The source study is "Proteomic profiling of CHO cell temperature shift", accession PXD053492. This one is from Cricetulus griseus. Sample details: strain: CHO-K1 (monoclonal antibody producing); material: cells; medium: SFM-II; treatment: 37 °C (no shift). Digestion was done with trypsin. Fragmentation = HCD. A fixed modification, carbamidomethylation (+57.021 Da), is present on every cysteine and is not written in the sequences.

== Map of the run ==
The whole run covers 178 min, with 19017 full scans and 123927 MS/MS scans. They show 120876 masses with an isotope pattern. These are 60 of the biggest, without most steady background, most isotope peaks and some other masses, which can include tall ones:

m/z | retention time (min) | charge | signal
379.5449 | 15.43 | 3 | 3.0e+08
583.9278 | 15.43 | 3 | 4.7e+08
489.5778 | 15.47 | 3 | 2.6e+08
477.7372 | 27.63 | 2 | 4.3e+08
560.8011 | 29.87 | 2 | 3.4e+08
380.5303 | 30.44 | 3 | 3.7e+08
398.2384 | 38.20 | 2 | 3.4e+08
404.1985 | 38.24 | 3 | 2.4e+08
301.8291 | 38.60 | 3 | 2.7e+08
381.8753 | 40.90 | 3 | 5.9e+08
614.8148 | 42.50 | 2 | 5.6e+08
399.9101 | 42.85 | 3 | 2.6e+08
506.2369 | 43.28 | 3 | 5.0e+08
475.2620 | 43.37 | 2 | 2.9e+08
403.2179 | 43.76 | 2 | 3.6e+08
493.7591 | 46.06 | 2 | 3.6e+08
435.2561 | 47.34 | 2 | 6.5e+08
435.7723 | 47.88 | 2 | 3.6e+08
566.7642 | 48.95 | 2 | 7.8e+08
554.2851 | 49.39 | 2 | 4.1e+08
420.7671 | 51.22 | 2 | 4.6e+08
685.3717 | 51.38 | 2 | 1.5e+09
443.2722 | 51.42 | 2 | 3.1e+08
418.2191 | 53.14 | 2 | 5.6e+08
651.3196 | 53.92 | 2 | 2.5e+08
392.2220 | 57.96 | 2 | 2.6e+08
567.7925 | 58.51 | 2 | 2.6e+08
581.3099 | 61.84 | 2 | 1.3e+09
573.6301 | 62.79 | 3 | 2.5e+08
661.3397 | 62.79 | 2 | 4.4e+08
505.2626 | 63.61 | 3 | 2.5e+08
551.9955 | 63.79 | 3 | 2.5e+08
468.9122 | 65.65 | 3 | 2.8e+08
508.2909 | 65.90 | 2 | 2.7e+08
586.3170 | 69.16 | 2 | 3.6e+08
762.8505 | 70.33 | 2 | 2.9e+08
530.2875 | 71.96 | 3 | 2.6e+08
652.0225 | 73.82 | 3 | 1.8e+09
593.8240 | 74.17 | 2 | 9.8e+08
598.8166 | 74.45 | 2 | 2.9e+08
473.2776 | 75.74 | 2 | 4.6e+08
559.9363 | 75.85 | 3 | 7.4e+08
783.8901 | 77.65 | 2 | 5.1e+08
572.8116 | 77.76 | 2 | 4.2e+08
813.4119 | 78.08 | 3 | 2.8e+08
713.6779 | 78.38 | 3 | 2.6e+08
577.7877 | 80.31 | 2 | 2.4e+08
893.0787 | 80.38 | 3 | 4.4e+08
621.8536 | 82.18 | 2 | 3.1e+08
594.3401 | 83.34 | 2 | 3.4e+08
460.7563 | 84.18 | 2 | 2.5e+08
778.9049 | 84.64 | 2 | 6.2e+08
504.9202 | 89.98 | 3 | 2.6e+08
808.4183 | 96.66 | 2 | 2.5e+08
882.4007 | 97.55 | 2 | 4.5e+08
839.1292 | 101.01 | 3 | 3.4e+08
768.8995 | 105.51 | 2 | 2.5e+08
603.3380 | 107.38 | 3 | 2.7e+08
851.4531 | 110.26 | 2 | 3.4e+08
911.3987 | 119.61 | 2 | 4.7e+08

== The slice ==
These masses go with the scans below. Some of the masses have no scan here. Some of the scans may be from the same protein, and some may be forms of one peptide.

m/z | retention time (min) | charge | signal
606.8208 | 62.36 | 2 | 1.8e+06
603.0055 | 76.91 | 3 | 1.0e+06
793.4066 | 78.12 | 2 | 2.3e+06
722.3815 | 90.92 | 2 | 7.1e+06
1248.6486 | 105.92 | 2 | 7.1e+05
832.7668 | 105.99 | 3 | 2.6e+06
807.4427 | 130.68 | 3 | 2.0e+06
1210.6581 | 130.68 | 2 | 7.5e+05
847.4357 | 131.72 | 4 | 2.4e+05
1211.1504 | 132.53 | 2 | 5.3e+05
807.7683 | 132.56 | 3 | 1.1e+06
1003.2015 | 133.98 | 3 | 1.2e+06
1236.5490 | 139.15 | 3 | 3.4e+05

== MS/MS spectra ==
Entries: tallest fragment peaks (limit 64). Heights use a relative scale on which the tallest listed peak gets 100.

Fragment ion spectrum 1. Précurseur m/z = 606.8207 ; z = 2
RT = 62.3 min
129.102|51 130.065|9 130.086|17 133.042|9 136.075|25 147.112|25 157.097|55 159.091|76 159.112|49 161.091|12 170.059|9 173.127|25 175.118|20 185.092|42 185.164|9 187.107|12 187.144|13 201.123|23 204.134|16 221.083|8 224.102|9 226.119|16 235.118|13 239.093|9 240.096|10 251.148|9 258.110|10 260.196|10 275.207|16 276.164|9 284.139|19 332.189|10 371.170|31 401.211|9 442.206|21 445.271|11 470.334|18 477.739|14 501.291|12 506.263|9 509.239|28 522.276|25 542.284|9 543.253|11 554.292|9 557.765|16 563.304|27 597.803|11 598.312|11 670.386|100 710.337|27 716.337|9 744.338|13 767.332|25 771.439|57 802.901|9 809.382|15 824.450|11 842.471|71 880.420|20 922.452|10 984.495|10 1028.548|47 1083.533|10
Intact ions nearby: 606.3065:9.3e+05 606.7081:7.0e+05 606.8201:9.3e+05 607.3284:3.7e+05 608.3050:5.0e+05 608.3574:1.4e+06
Fragment annotation: 147.112 (y1), 204.134 (y2), 332.189 (y3), 445.271 (y4), 670.386 (y6), 771.439 (y7), 842.471 (y8), 1028.548 (y9), 563.304 (y10²⁺), 185.092 (b2), 371.170 (b3), 442.206 (b4), 543.253 (b5), 129.102 (y1-H2O), 130.086 (y1-NH3), 187.107 (y2-NH3), 506.263 (y9-NH3²⁺), 157.097 (a2), 598.312 (parent-NH3²⁺), 226.119 (PQ internal), 284.139 (PW internal), 159.091 (Imm-W)
Proposed peptides: {"SPWATPQLQGK": "99%"}
From: Monofunctional C1-tetrahydrofolate synthase, mitochondrial (Mthfd1l, G3GU10)

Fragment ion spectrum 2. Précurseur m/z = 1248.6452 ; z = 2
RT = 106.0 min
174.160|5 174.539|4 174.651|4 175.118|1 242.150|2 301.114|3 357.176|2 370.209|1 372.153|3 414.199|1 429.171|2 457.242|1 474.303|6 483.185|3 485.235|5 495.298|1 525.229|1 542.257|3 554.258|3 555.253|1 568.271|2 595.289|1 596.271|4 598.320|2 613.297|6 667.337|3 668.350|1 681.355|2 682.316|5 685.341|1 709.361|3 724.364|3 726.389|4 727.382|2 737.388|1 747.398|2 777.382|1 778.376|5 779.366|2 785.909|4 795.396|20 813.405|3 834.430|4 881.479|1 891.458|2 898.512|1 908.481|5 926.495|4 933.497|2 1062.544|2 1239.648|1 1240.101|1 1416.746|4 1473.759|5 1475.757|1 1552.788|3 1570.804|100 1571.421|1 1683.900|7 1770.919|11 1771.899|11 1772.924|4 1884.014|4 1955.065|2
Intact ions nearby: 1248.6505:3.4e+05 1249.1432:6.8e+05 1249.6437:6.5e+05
Fragment annotation: 175.118 (y1), 474.303 (y4), 747.398 (y7), 834.430 (y8), 933.497 (y9), 1062.544 (y10), 1416.746 (y14), 1473.759 (y15), 737.388 (y15²⁺), 1570.804 (y16), 785.909 (y16²⁺), 1683.900 (y17), 1770.919 (y18), 1884.014 (y19), 1955.065 (y20), 242.150 (b2), 357.176 (b3), 414.199 (b4), 542.257 (b5), 613.297 (b6), 726.389 (b7), 813.405 (b8), 926.495 (b9), 1552.788 (y16-H2O), 777.382 (y16-NH3²⁺), 525.229 (b5-NH3), 595.289 (b6-H2O), 596.271 (b6-NH3), 709.361 (b7-NH3), 795.396 (b8-H2O), 908.481 (b9-H2O), 1239.648 (parent-H2O²⁺), 301.114 (QDG internal), 370.209 (GQAL internal), 372.153 (DGQA internal), 429.171 (QDGQ internal)
Proposed peptides: {"LQDGQALSIPGPGSLEVSGTDSIVR": "99%"}
From: Monofunctional C1-tetrahydrofolate synthase, mitochondrial (Mthfd1l, G3GU10)

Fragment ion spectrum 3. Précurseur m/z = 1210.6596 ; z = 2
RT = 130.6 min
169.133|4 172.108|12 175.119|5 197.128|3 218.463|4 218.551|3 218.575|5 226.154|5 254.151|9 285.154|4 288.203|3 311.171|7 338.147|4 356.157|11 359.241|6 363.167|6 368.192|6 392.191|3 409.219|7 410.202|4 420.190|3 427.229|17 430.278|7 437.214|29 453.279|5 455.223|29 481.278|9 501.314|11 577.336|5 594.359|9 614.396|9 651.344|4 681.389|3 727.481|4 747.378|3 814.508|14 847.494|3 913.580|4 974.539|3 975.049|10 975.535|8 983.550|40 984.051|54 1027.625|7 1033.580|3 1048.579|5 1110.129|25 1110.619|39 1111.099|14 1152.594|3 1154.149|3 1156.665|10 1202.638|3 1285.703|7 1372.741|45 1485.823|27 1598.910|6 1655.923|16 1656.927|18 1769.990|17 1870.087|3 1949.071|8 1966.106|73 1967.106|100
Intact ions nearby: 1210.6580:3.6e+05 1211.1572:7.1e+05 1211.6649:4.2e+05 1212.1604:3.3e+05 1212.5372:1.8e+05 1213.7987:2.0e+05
Fragment annotation: 175.119 (y1), 288.203 (y2), 359.241 (y3), 430.278 (y4), 501.314 (y5), 614.396 (y6), 727.481 (y7), 814.508 (y8), 913.580 (y9), 1027.625 (y10), 1156.665 (y11), 1285.703 (y12), 1372.741 (y13), 1485.823 (y14), 1598.910 (y15), 1655.923 (y16), 1769.990 (y17), 1966.106 (y19), 983.550 (y19²⁺), 1110.129 (y22²⁺), 356.157 (b5), 455.223 (b6), 651.344 (b8), 1048.579 (b12), 1949.071 (y19-NH3), 974.539 (y19-H2O²⁺), 975.049 (y19-NH3²⁺), 338.147 (b5-H2O), 437.214 (b6-H2O), 747.378 (b9-H2O), 427.229 (a6), 169.133 (VP-CO internal), 197.128 (VP internal), 254.151 (PGV internal), 285.154 (NGL internal), 311.171 (PVN internal), 368.192 (PVNG internal), 481.278 (PVNGL internal), 594.359 (PVNGLI internal), 984.051 (y19²⁺ iso1), 1656.927 (y16 iso1), 1967.106 (y19 iso1)
Proposed peptides: {"GGSPGVPVNGLISEENVSLLAAALR": "99%"}
From: Monofunctional C1-tetrahydrofolate synthase, mitochondrial (Mthfd1l, G3GU10)

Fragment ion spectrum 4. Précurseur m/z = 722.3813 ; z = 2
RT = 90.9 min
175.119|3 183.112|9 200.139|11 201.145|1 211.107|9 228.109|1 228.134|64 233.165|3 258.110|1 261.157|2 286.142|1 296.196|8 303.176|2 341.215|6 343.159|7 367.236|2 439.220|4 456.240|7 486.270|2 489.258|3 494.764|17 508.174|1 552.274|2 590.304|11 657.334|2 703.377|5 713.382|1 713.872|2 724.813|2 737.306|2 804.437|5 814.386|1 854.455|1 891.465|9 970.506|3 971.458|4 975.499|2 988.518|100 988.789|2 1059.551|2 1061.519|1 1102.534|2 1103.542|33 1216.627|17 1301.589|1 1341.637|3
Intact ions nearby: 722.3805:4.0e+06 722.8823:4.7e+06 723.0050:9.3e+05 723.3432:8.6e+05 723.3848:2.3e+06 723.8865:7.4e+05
Fragment annotation: 175.119 (y1), 303.176 (y2), 489.258 (y3), 590.304 (y4), 703.377 (y5), 804.437 (y6), 891.465 (y7), 988.518 (y8), 494.764 (y8²⁺), 1103.542 (y9), 552.274 (y9²⁺), 1216.627 (y10), 228.134 (b2), 341.215 (b3), 456.240 (b4), 854.455 (b8), 970.506 (y8-H2O), 657.334 (y11-NH3²⁺), 211.107 (b2-NH3), 439.220 (b4-NH3), 200.139 (a2), 713.382 (parent-H2O²⁺), 713.872 (parent-NH3²⁺), 343.159 (NID internal), 201.145 (a2 iso1)
Proposed peptides: {"LNIDPSTITWQR": "99%"}
From: Monofunctional C1-tetrahydrofolate synthase, mitochondrial (Mthfd1l, G3GU10)

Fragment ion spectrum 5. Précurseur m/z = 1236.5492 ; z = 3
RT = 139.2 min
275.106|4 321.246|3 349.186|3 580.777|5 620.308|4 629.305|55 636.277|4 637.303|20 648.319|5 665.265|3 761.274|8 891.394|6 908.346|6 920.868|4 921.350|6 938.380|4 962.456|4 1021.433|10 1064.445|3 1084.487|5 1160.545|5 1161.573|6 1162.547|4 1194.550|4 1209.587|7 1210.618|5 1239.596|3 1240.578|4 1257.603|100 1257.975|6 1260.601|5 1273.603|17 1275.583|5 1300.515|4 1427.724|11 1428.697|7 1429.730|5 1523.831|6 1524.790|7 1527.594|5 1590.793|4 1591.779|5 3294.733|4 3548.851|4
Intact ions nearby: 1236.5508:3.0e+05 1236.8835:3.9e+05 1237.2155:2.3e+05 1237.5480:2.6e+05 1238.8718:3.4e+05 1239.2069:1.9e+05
Fragment annotation: 648.319 (y6), 962.456 (y9), 1160.545 (y11), 580.777 (y11²⁺), 1257.603 (y12), 629.305 (y12²⁺), 1427.724 (y14), 1590.793 (y15), 1239.596 (y12-H2O), 1240.578 (y12-NH3), 620.308 (y12-H2O²⁺)
Proposed peptides: {"AAGDDEAM(ox)FIDENFCTALEYGLPPTAGWGMGIDR isolated at M+1": "55%"}
From: Lysine--tRNA ligase (KARS1, P37879), if the peptide is right

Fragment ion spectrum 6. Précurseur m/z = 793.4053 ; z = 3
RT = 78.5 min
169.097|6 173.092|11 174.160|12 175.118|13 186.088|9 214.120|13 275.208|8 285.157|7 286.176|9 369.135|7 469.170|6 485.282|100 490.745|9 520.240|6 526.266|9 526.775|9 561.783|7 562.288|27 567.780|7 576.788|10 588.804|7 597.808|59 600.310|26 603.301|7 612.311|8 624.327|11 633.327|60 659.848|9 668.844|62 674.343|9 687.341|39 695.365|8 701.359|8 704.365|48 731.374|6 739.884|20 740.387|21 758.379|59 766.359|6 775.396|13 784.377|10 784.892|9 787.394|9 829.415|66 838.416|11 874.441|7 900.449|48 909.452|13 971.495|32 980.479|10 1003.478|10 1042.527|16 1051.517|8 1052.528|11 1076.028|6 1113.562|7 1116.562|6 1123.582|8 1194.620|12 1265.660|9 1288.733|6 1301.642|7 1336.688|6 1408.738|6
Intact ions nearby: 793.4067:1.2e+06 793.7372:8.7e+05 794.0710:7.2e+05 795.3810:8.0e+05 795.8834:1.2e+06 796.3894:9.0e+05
Fragment annotation: 175.118 (y1), 485.282 (y5), 600.310 (y6), 687.341 (y7), 758.379 (y8), 829.415 (y9), 900.449 (y10), 971.495 (y11), 1042.527 (y12), 1113.562 (y13), 173.092 (b2), 286.176 (b3), 1052.528 (b10), 526.775 (b10²⁺), 1123.582 (b11), 562.288 (b11²⁺), 1194.620 (b12), 597.808 (b12²⁺), 1265.660 (b13), 633.327 (b13²⁺), 1336.688 (b14), 668.844 (b14²⁺), 704.365 (b15²⁺), 739.884 (b16²⁺), 775.396 (b17²⁺), 588.804 (b12-H2O²⁺), 624.327 (b13-H2O²⁺), 659.848 (b14-H2O²⁺), 695.365 (b15-H2O²⁺), 731.374 (b16-NH3²⁺), 787.394 (parent-H2O³⁺), 169.097 (PA internal), 214.120 (AAA internal), 285.157 (AAAA internal), 740.387 (b16²⁺ iso1)
Proposed peptides: {"TALPDRPETAAAAAAAAAASDPAAAR": "99%"}
From: N-alpha-acetyltransferase 30 (A0A8C2LNY8)

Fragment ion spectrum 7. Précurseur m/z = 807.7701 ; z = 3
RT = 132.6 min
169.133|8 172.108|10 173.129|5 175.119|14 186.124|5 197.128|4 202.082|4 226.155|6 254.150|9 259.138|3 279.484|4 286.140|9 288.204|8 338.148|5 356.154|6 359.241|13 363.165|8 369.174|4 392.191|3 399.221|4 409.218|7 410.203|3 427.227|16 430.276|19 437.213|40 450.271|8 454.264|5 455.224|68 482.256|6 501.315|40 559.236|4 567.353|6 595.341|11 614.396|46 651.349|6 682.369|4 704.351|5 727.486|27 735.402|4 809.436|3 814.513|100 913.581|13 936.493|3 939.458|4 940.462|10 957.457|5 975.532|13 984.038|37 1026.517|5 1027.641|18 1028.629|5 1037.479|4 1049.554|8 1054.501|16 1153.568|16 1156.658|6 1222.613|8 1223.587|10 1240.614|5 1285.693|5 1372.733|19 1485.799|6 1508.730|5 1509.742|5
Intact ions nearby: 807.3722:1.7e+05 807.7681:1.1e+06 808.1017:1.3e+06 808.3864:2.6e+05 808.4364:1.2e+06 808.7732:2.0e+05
Relative to scan 3, the neutral mass is about 0.98 Da heavier. The peaks in common include that scan's y7, y8, y9, y10, y11, y12, y13 and y14. Shifted by that mass, divided by the ion's charge: that scan's b12 to 1049.554, y19²⁺ to 984.038.
Fragment annotation: 175.119 (y1), 288.204 (y2), 359.241 (y3), 430.276 (y4), 501.315 (y5), 614.396 (y6), 727.486 (y7), 814.513 (y8), 913.581 (y9), 1027.641 (y10), 1156.658 (y11), 1285.693 (y12), 1372.733 (y13), 1485.799 (y14), 984.038 (y19²⁺), 202.082 (b3), 356.154 (b5), 455.224 (b6), 651.349 (b8), 936.493 (b11), 1049.554 (b12), 1508.730 (b16), 975.532 (y19-NH3²⁺), 338.148 (b5-H2O), 437.213 (b6-H2O), 427.227 (a6), 169.133 (VP-CO internal), 197.128 (VP internal), 254.150 (PGV internal), 286.140 (N(deam)GL internal), 369.174 (PVN(deam)G internal), 399.221 (N(deam)GLI internal), 450.271 (PGVPV internal), 482.256 (PVN(deam)GL internal), 595.341 (PVN(deam)GLI internal), 1509.742 (b16 iso1)
Proposed peptides: {"GGSPGVPVN(deam)GLISEENVSLLAAALR": "95%"}
From: Monofunctional C1-tetrahydrofolate synthase, mitochondrial (Mthfd1l, G3GU10)

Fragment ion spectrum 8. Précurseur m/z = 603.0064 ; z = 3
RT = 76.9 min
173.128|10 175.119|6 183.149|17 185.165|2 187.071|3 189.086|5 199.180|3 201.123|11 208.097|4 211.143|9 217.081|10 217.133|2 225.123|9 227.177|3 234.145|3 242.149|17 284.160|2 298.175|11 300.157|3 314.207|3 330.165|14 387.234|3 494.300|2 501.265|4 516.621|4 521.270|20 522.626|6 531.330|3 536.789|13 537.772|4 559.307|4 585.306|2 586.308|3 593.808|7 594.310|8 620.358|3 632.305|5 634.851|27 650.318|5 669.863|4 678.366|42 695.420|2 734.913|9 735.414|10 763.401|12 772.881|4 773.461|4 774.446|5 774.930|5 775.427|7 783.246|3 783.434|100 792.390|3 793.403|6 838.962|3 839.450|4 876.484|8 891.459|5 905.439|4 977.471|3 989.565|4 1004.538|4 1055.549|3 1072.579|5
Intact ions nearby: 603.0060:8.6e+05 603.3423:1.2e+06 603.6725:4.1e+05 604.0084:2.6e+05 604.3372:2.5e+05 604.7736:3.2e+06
Fragment annotation: 175.119 (y1), 531.330 (y4), 773.461 (y6), 387.234 (y6²⁺), 1072.579 (y9), 536.789 (y9²⁺), 634.851 (y11²⁺), 678.366 (y12²⁺), 734.913 (y13²⁺), 783.434 (y14²⁺), 522.626 (y14³⁺), 242.149 (b2), 1055.549 (y9-NH3), 225.123 (b2-NH3), 173.128 (LS-CO internal), 183.149 (PL-CO internal), 201.123 (LS internal), 211.143 (PL internal), 284.160 (SPV internal), 298.175 (PLS internal), 735.414 (y13²⁺ iso1)
Proposed peptides: {"LQPLSPVPSDIEISRR": "99%"}
From: Monofunctional C1-tetrahydrofolate synthase, mitochondrial (Mthfd1l, G3GU10)
Probable second peptide in the scan: TDLLLEPYNK, 2+, precursor 603.32. Ions: 217.081 (b2), 330.165 (b3), 521.270 (y4), 763.401 (y6), 876.484 (y7), 989.565 (y8)

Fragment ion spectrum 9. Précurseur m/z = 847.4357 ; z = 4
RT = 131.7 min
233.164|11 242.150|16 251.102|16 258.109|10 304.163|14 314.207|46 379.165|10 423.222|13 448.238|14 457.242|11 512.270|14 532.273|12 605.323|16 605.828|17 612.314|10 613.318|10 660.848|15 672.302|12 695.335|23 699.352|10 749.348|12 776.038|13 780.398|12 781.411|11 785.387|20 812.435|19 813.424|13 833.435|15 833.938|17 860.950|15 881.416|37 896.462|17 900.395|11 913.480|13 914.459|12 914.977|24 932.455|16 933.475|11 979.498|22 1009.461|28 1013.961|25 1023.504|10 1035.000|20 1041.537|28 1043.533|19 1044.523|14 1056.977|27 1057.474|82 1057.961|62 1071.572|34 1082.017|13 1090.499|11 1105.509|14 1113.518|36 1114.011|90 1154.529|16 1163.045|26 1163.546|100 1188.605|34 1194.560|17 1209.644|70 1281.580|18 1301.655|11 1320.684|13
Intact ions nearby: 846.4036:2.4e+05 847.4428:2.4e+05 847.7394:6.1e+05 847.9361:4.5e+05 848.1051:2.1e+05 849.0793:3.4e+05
Fragment annotation: 1209.644 (y11), 605.323 (y11²⁺), 833.435 (y15²⁺), 914.977 (y16²⁺), 979.498 (y17²⁺), 1043.533 (y18²⁺), 612.314 (b5), 699.352 (b6), 812.435 (b7), 913.480 (b8), 457.242 (b8²⁺), 1041.537 (b9), 1188.605 (b10), 933.475 (b24³⁺), 1320.684 (y12-NH3), 660.848 (y12-NH3²⁺), 781.411 (y14-NH3²⁺), 1035.000 (y18-NH3²⁺), 448.238 (b8-H2O²⁺), 512.270 (b9-H2O²⁺), 314.207 (ISL internal), 605.828 (y11²⁺ iso1), 833.938 (y15²⁺ iso1)
Proposed peptides: {"FHVDISLTQFIQEYSQLQPGDHLTDITLK": "90%"}
From: Lysine--tRNA ligase (KARS1, P37879)
Probable second peptide in the scan: SDPLCVLFLNTSGQQWYEVER, 3+, precursor 847.74. Ions: 304.163 (y2), 532.273 (y4), 672.302 (b6), 695.335 (y5), 785.387 (b7), 881.416 (y6), 932.455 (b8), 1194.560 (y9), 1281.580 (y10)

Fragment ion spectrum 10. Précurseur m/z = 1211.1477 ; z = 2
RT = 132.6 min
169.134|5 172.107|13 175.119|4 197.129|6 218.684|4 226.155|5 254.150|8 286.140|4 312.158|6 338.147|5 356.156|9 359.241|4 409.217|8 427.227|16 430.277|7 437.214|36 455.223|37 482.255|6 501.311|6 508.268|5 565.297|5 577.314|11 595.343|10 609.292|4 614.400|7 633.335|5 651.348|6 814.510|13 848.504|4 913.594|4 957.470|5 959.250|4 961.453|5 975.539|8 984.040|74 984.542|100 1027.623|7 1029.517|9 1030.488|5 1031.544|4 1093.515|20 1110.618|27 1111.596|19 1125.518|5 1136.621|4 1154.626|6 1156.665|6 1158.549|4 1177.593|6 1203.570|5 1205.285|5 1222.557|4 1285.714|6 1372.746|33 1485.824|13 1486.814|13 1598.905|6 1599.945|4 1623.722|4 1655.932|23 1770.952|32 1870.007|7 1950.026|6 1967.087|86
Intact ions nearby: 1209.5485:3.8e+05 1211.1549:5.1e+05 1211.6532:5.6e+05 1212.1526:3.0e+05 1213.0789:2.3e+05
The same neutral mass as scan 7, in a different charge state and at about the same time. Shared peaks include that scan's y8, y9, y10, y11, y12, y13, y14 and y19²⁺.
Fragment annotation: 175.119 (y1), 359.241 (y3), 430.277 (y4), 501.311 (y5), 614.400 (y6), 814.510 (y8), 913.594 (y9), 1027.623 (y10), 1156.665 (y11), 1285.714 (y12), 1372.746 (y13), 1485.824 (y14), 1598.905 (y15), 1655.932 (y16), 1770.952 (y17), 1870.007 (y18), 1967.087 (y19), 984.040 (y19²⁺), 1110.618 (y22²⁺), 356.156 (b5), 455.223 (b6), 651.348 (b8), 1950.026 (y19-NH3), 975.539 (y19-NH3²⁺), 338.147 (b5-H2O), 437.214 (b6-H2O), 633.335 (b8-H2O), 1031.544 (b12-H2O), 427.227 (a6), 169.134 (VP-CO internal), 197.129 (VP internal), 254.150 (PGV internal), 286.140 (N(deam)GL internal), 312.158 (PVN(deam) internal), 565.297 (PGVPVN(deam) internal), 595.343 (PVN(deam)GLI internal), 984.542 (y19²⁺ iso1)
Proposed peptides: {"GGSPGVPVN(deam)GLISEENVSLLAAALR": "99%"}
From: Monofunctional C1-tetrahydrofolate synthase, mitochondrial (Mthfd1l, G3GU10)

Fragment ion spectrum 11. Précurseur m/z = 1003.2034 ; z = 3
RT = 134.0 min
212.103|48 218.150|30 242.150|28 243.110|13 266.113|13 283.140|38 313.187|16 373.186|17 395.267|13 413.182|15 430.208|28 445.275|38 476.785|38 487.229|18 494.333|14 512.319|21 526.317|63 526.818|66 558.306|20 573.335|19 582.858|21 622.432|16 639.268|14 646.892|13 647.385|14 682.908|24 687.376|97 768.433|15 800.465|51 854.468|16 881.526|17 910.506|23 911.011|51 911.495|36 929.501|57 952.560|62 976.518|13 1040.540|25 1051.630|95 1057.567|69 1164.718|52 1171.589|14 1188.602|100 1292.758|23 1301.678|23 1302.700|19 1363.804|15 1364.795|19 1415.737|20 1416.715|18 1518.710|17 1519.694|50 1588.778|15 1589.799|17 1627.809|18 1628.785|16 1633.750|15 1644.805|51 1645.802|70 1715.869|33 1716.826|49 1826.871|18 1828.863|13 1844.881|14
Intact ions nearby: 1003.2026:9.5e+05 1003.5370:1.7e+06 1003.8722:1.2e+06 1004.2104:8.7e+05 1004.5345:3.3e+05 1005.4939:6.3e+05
Fragment annotation: 218.150 (y2), 445.275 (y4), 573.335 (y5), 687.376 (y6), 800.465 (y7), 929.501 (y8), 1057.567 (y9), 1188.602 (y10), 1301.678 (y11), 1415.737 (y12), 1644.805 (y15), 1715.869 (y16), 212.103 (b2), 283.140 (b3), 430.208 (b4), 558.306 (b5), 768.433 (b7), 881.526 (b8), 952.560 (b9), 476.785 (b9²⁺), 1051.630 (b10), 526.317 (b10²⁺), 1164.718 (b11), 582.858 (b11²⁺), 1292.758 (b12), 646.892 (b12²⁺), 1363.804 (b13), 910.506 (b18²⁺), 911.495 (y8-H2O), 1040.540 (y9-NH3), 1171.589 (y10-NH3), 1826.871 (y17-NH3), 266.113 (b3-NH3), 413.182 (b4-NH3), 242.150 (IQ internal), 243.110 (NQ internal), 313.187 (IQA internal), 395.267 (PILA internal), 487.229 (NLMQ internal), 494.333 (PILAV internal), 526.818 (b10²⁺ iso1), 1645.802 (y15 iso1)
Proposed peptides: {"NPAFKPILAVIQAGGDNLMQEINQNLAK": "99%"}
From: Monofunctional C1-tetrahydrofolate synthase, mitochondrial (Mthfd1l, G3GU10)

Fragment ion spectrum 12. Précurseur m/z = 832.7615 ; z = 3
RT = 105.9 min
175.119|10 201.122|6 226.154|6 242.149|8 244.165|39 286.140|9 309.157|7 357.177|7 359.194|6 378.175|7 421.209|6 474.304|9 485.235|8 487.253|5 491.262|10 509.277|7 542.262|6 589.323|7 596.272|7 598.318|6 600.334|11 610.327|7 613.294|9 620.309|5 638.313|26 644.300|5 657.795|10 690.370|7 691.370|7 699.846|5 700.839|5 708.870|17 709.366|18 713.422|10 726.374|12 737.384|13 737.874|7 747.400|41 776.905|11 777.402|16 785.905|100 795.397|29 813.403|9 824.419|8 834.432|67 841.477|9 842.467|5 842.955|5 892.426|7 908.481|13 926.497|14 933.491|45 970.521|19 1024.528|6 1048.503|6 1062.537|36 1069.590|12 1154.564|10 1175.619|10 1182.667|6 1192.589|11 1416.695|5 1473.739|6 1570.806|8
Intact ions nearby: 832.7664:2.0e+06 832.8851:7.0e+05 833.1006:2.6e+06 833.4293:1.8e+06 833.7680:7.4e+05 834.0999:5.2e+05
Same neutral mass as scan 2, at another charge and at about the same time. The peaks in common include scan 2's y7, y8, y9, y10, y15, y15²⁺, y16 and y16²⁺.
Fragment annotation: 175.119 (y1), 474.304 (y4), 589.323 (y5), 690.370 (y6), 747.400 (y7), 834.432 (y8), 933.491 (y9), 1062.537 (y10), 1175.619 (y11), 708.870 (y14²⁺), 1473.739 (y15), 737.384 (y15²⁺), 1570.806 (y16), 785.905 (y16²⁺), 242.149 (b2), 357.177 (b3), 542.262 (b5), 613.294 (b6), 726.374 (b7), 813.403 (b8), 926.497 (b9), 776.905 (y16-H2O²⁺), 777.402 (y16-NH3²⁺), 596.272 (b6-NH3), 795.397 (b8-H2O), 908.481 (b9-H2O), 201.122 (LS internal), 309.157 (PGPG internal), 709.366 (y14²⁺ iso1)
Proposed peptides: {"LQDGQALSIPGPGSLEVSGTDSIVR": "90%"}
From: Monofunctional C1-tetrahydrofolate synthase, mitochondrial (Mthfd1l, G3GU10)
Probable second peptide in the scan: IGDYVQQHGGVCLVEQLLQDPK, 3+, precursor 832.75. Ions: 244.165 (y2), 286.140 (b3), 359.194 (y3), 487.253 (y4), 600.334 (y5), 713.422 (y6), 841.477 (y7), 970.521 (y8), 1069.590 (y9), 1154.564 (b11), 1182.667 (y10)

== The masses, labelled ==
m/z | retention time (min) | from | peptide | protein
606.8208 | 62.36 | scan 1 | SPWATPQLQGK | Mthfd1l
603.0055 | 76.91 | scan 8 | LQPLSPVPSDIEISRR | Mthfd1l
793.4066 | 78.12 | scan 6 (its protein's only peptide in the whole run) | TALPDRPETAAAAAAAAAASDPAAAR | N-alpha-acetyltransferase 30 (A0A8C2LNY8) (rests on one peptide)
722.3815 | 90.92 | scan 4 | LNIDPSTITWQR | Mthfd1l
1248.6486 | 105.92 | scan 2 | LQDGQALSIPGPGSLEVSGTDSIVR | Mthfd1l
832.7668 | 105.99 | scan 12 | LQDGQALSIPGPGSLEVSGTDSIVR | Mthfd1l
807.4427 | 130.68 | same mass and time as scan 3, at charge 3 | GGSPGVPVNGLISEENVSLLAAALR | Mthfd1l
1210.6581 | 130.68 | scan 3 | GGSPGVPVNGLISEENVSLLAAALR | Mthfd1l
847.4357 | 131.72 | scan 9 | FHVDISLTQFIQEYSQLQPGDHLTDITLK | KARS1
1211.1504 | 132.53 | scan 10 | GGSPGVPVN(deam)GLISEENVSLLAAALR | Mthfd1l
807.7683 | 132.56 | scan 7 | GGSPGVPVN(deam)GLISEENVSLLAAALR | Mthfd1l
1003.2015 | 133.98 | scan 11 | NPAFKPILAVIQAGGDNLMQEINQNLAK | Mthfd1l
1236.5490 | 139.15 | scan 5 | AAGDDEAM(ox)FIDENFCTALEYGLPPTAGWGMGIDR isolated at M+1 (uncertain) | KARS1, if the peptide is right

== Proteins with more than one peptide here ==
- Scans 1, 2, 3, 4, 7, 8, 10, 11 and 12: 6 peptides of Monofunctional C1-tetrahydrofolate synthase, mitochondrial (Mthfd1l, G3GU10). These scans cover residues 49-73, 90-117, 247-257, 299-323, 350-365 and 561-572 of its 975 residues.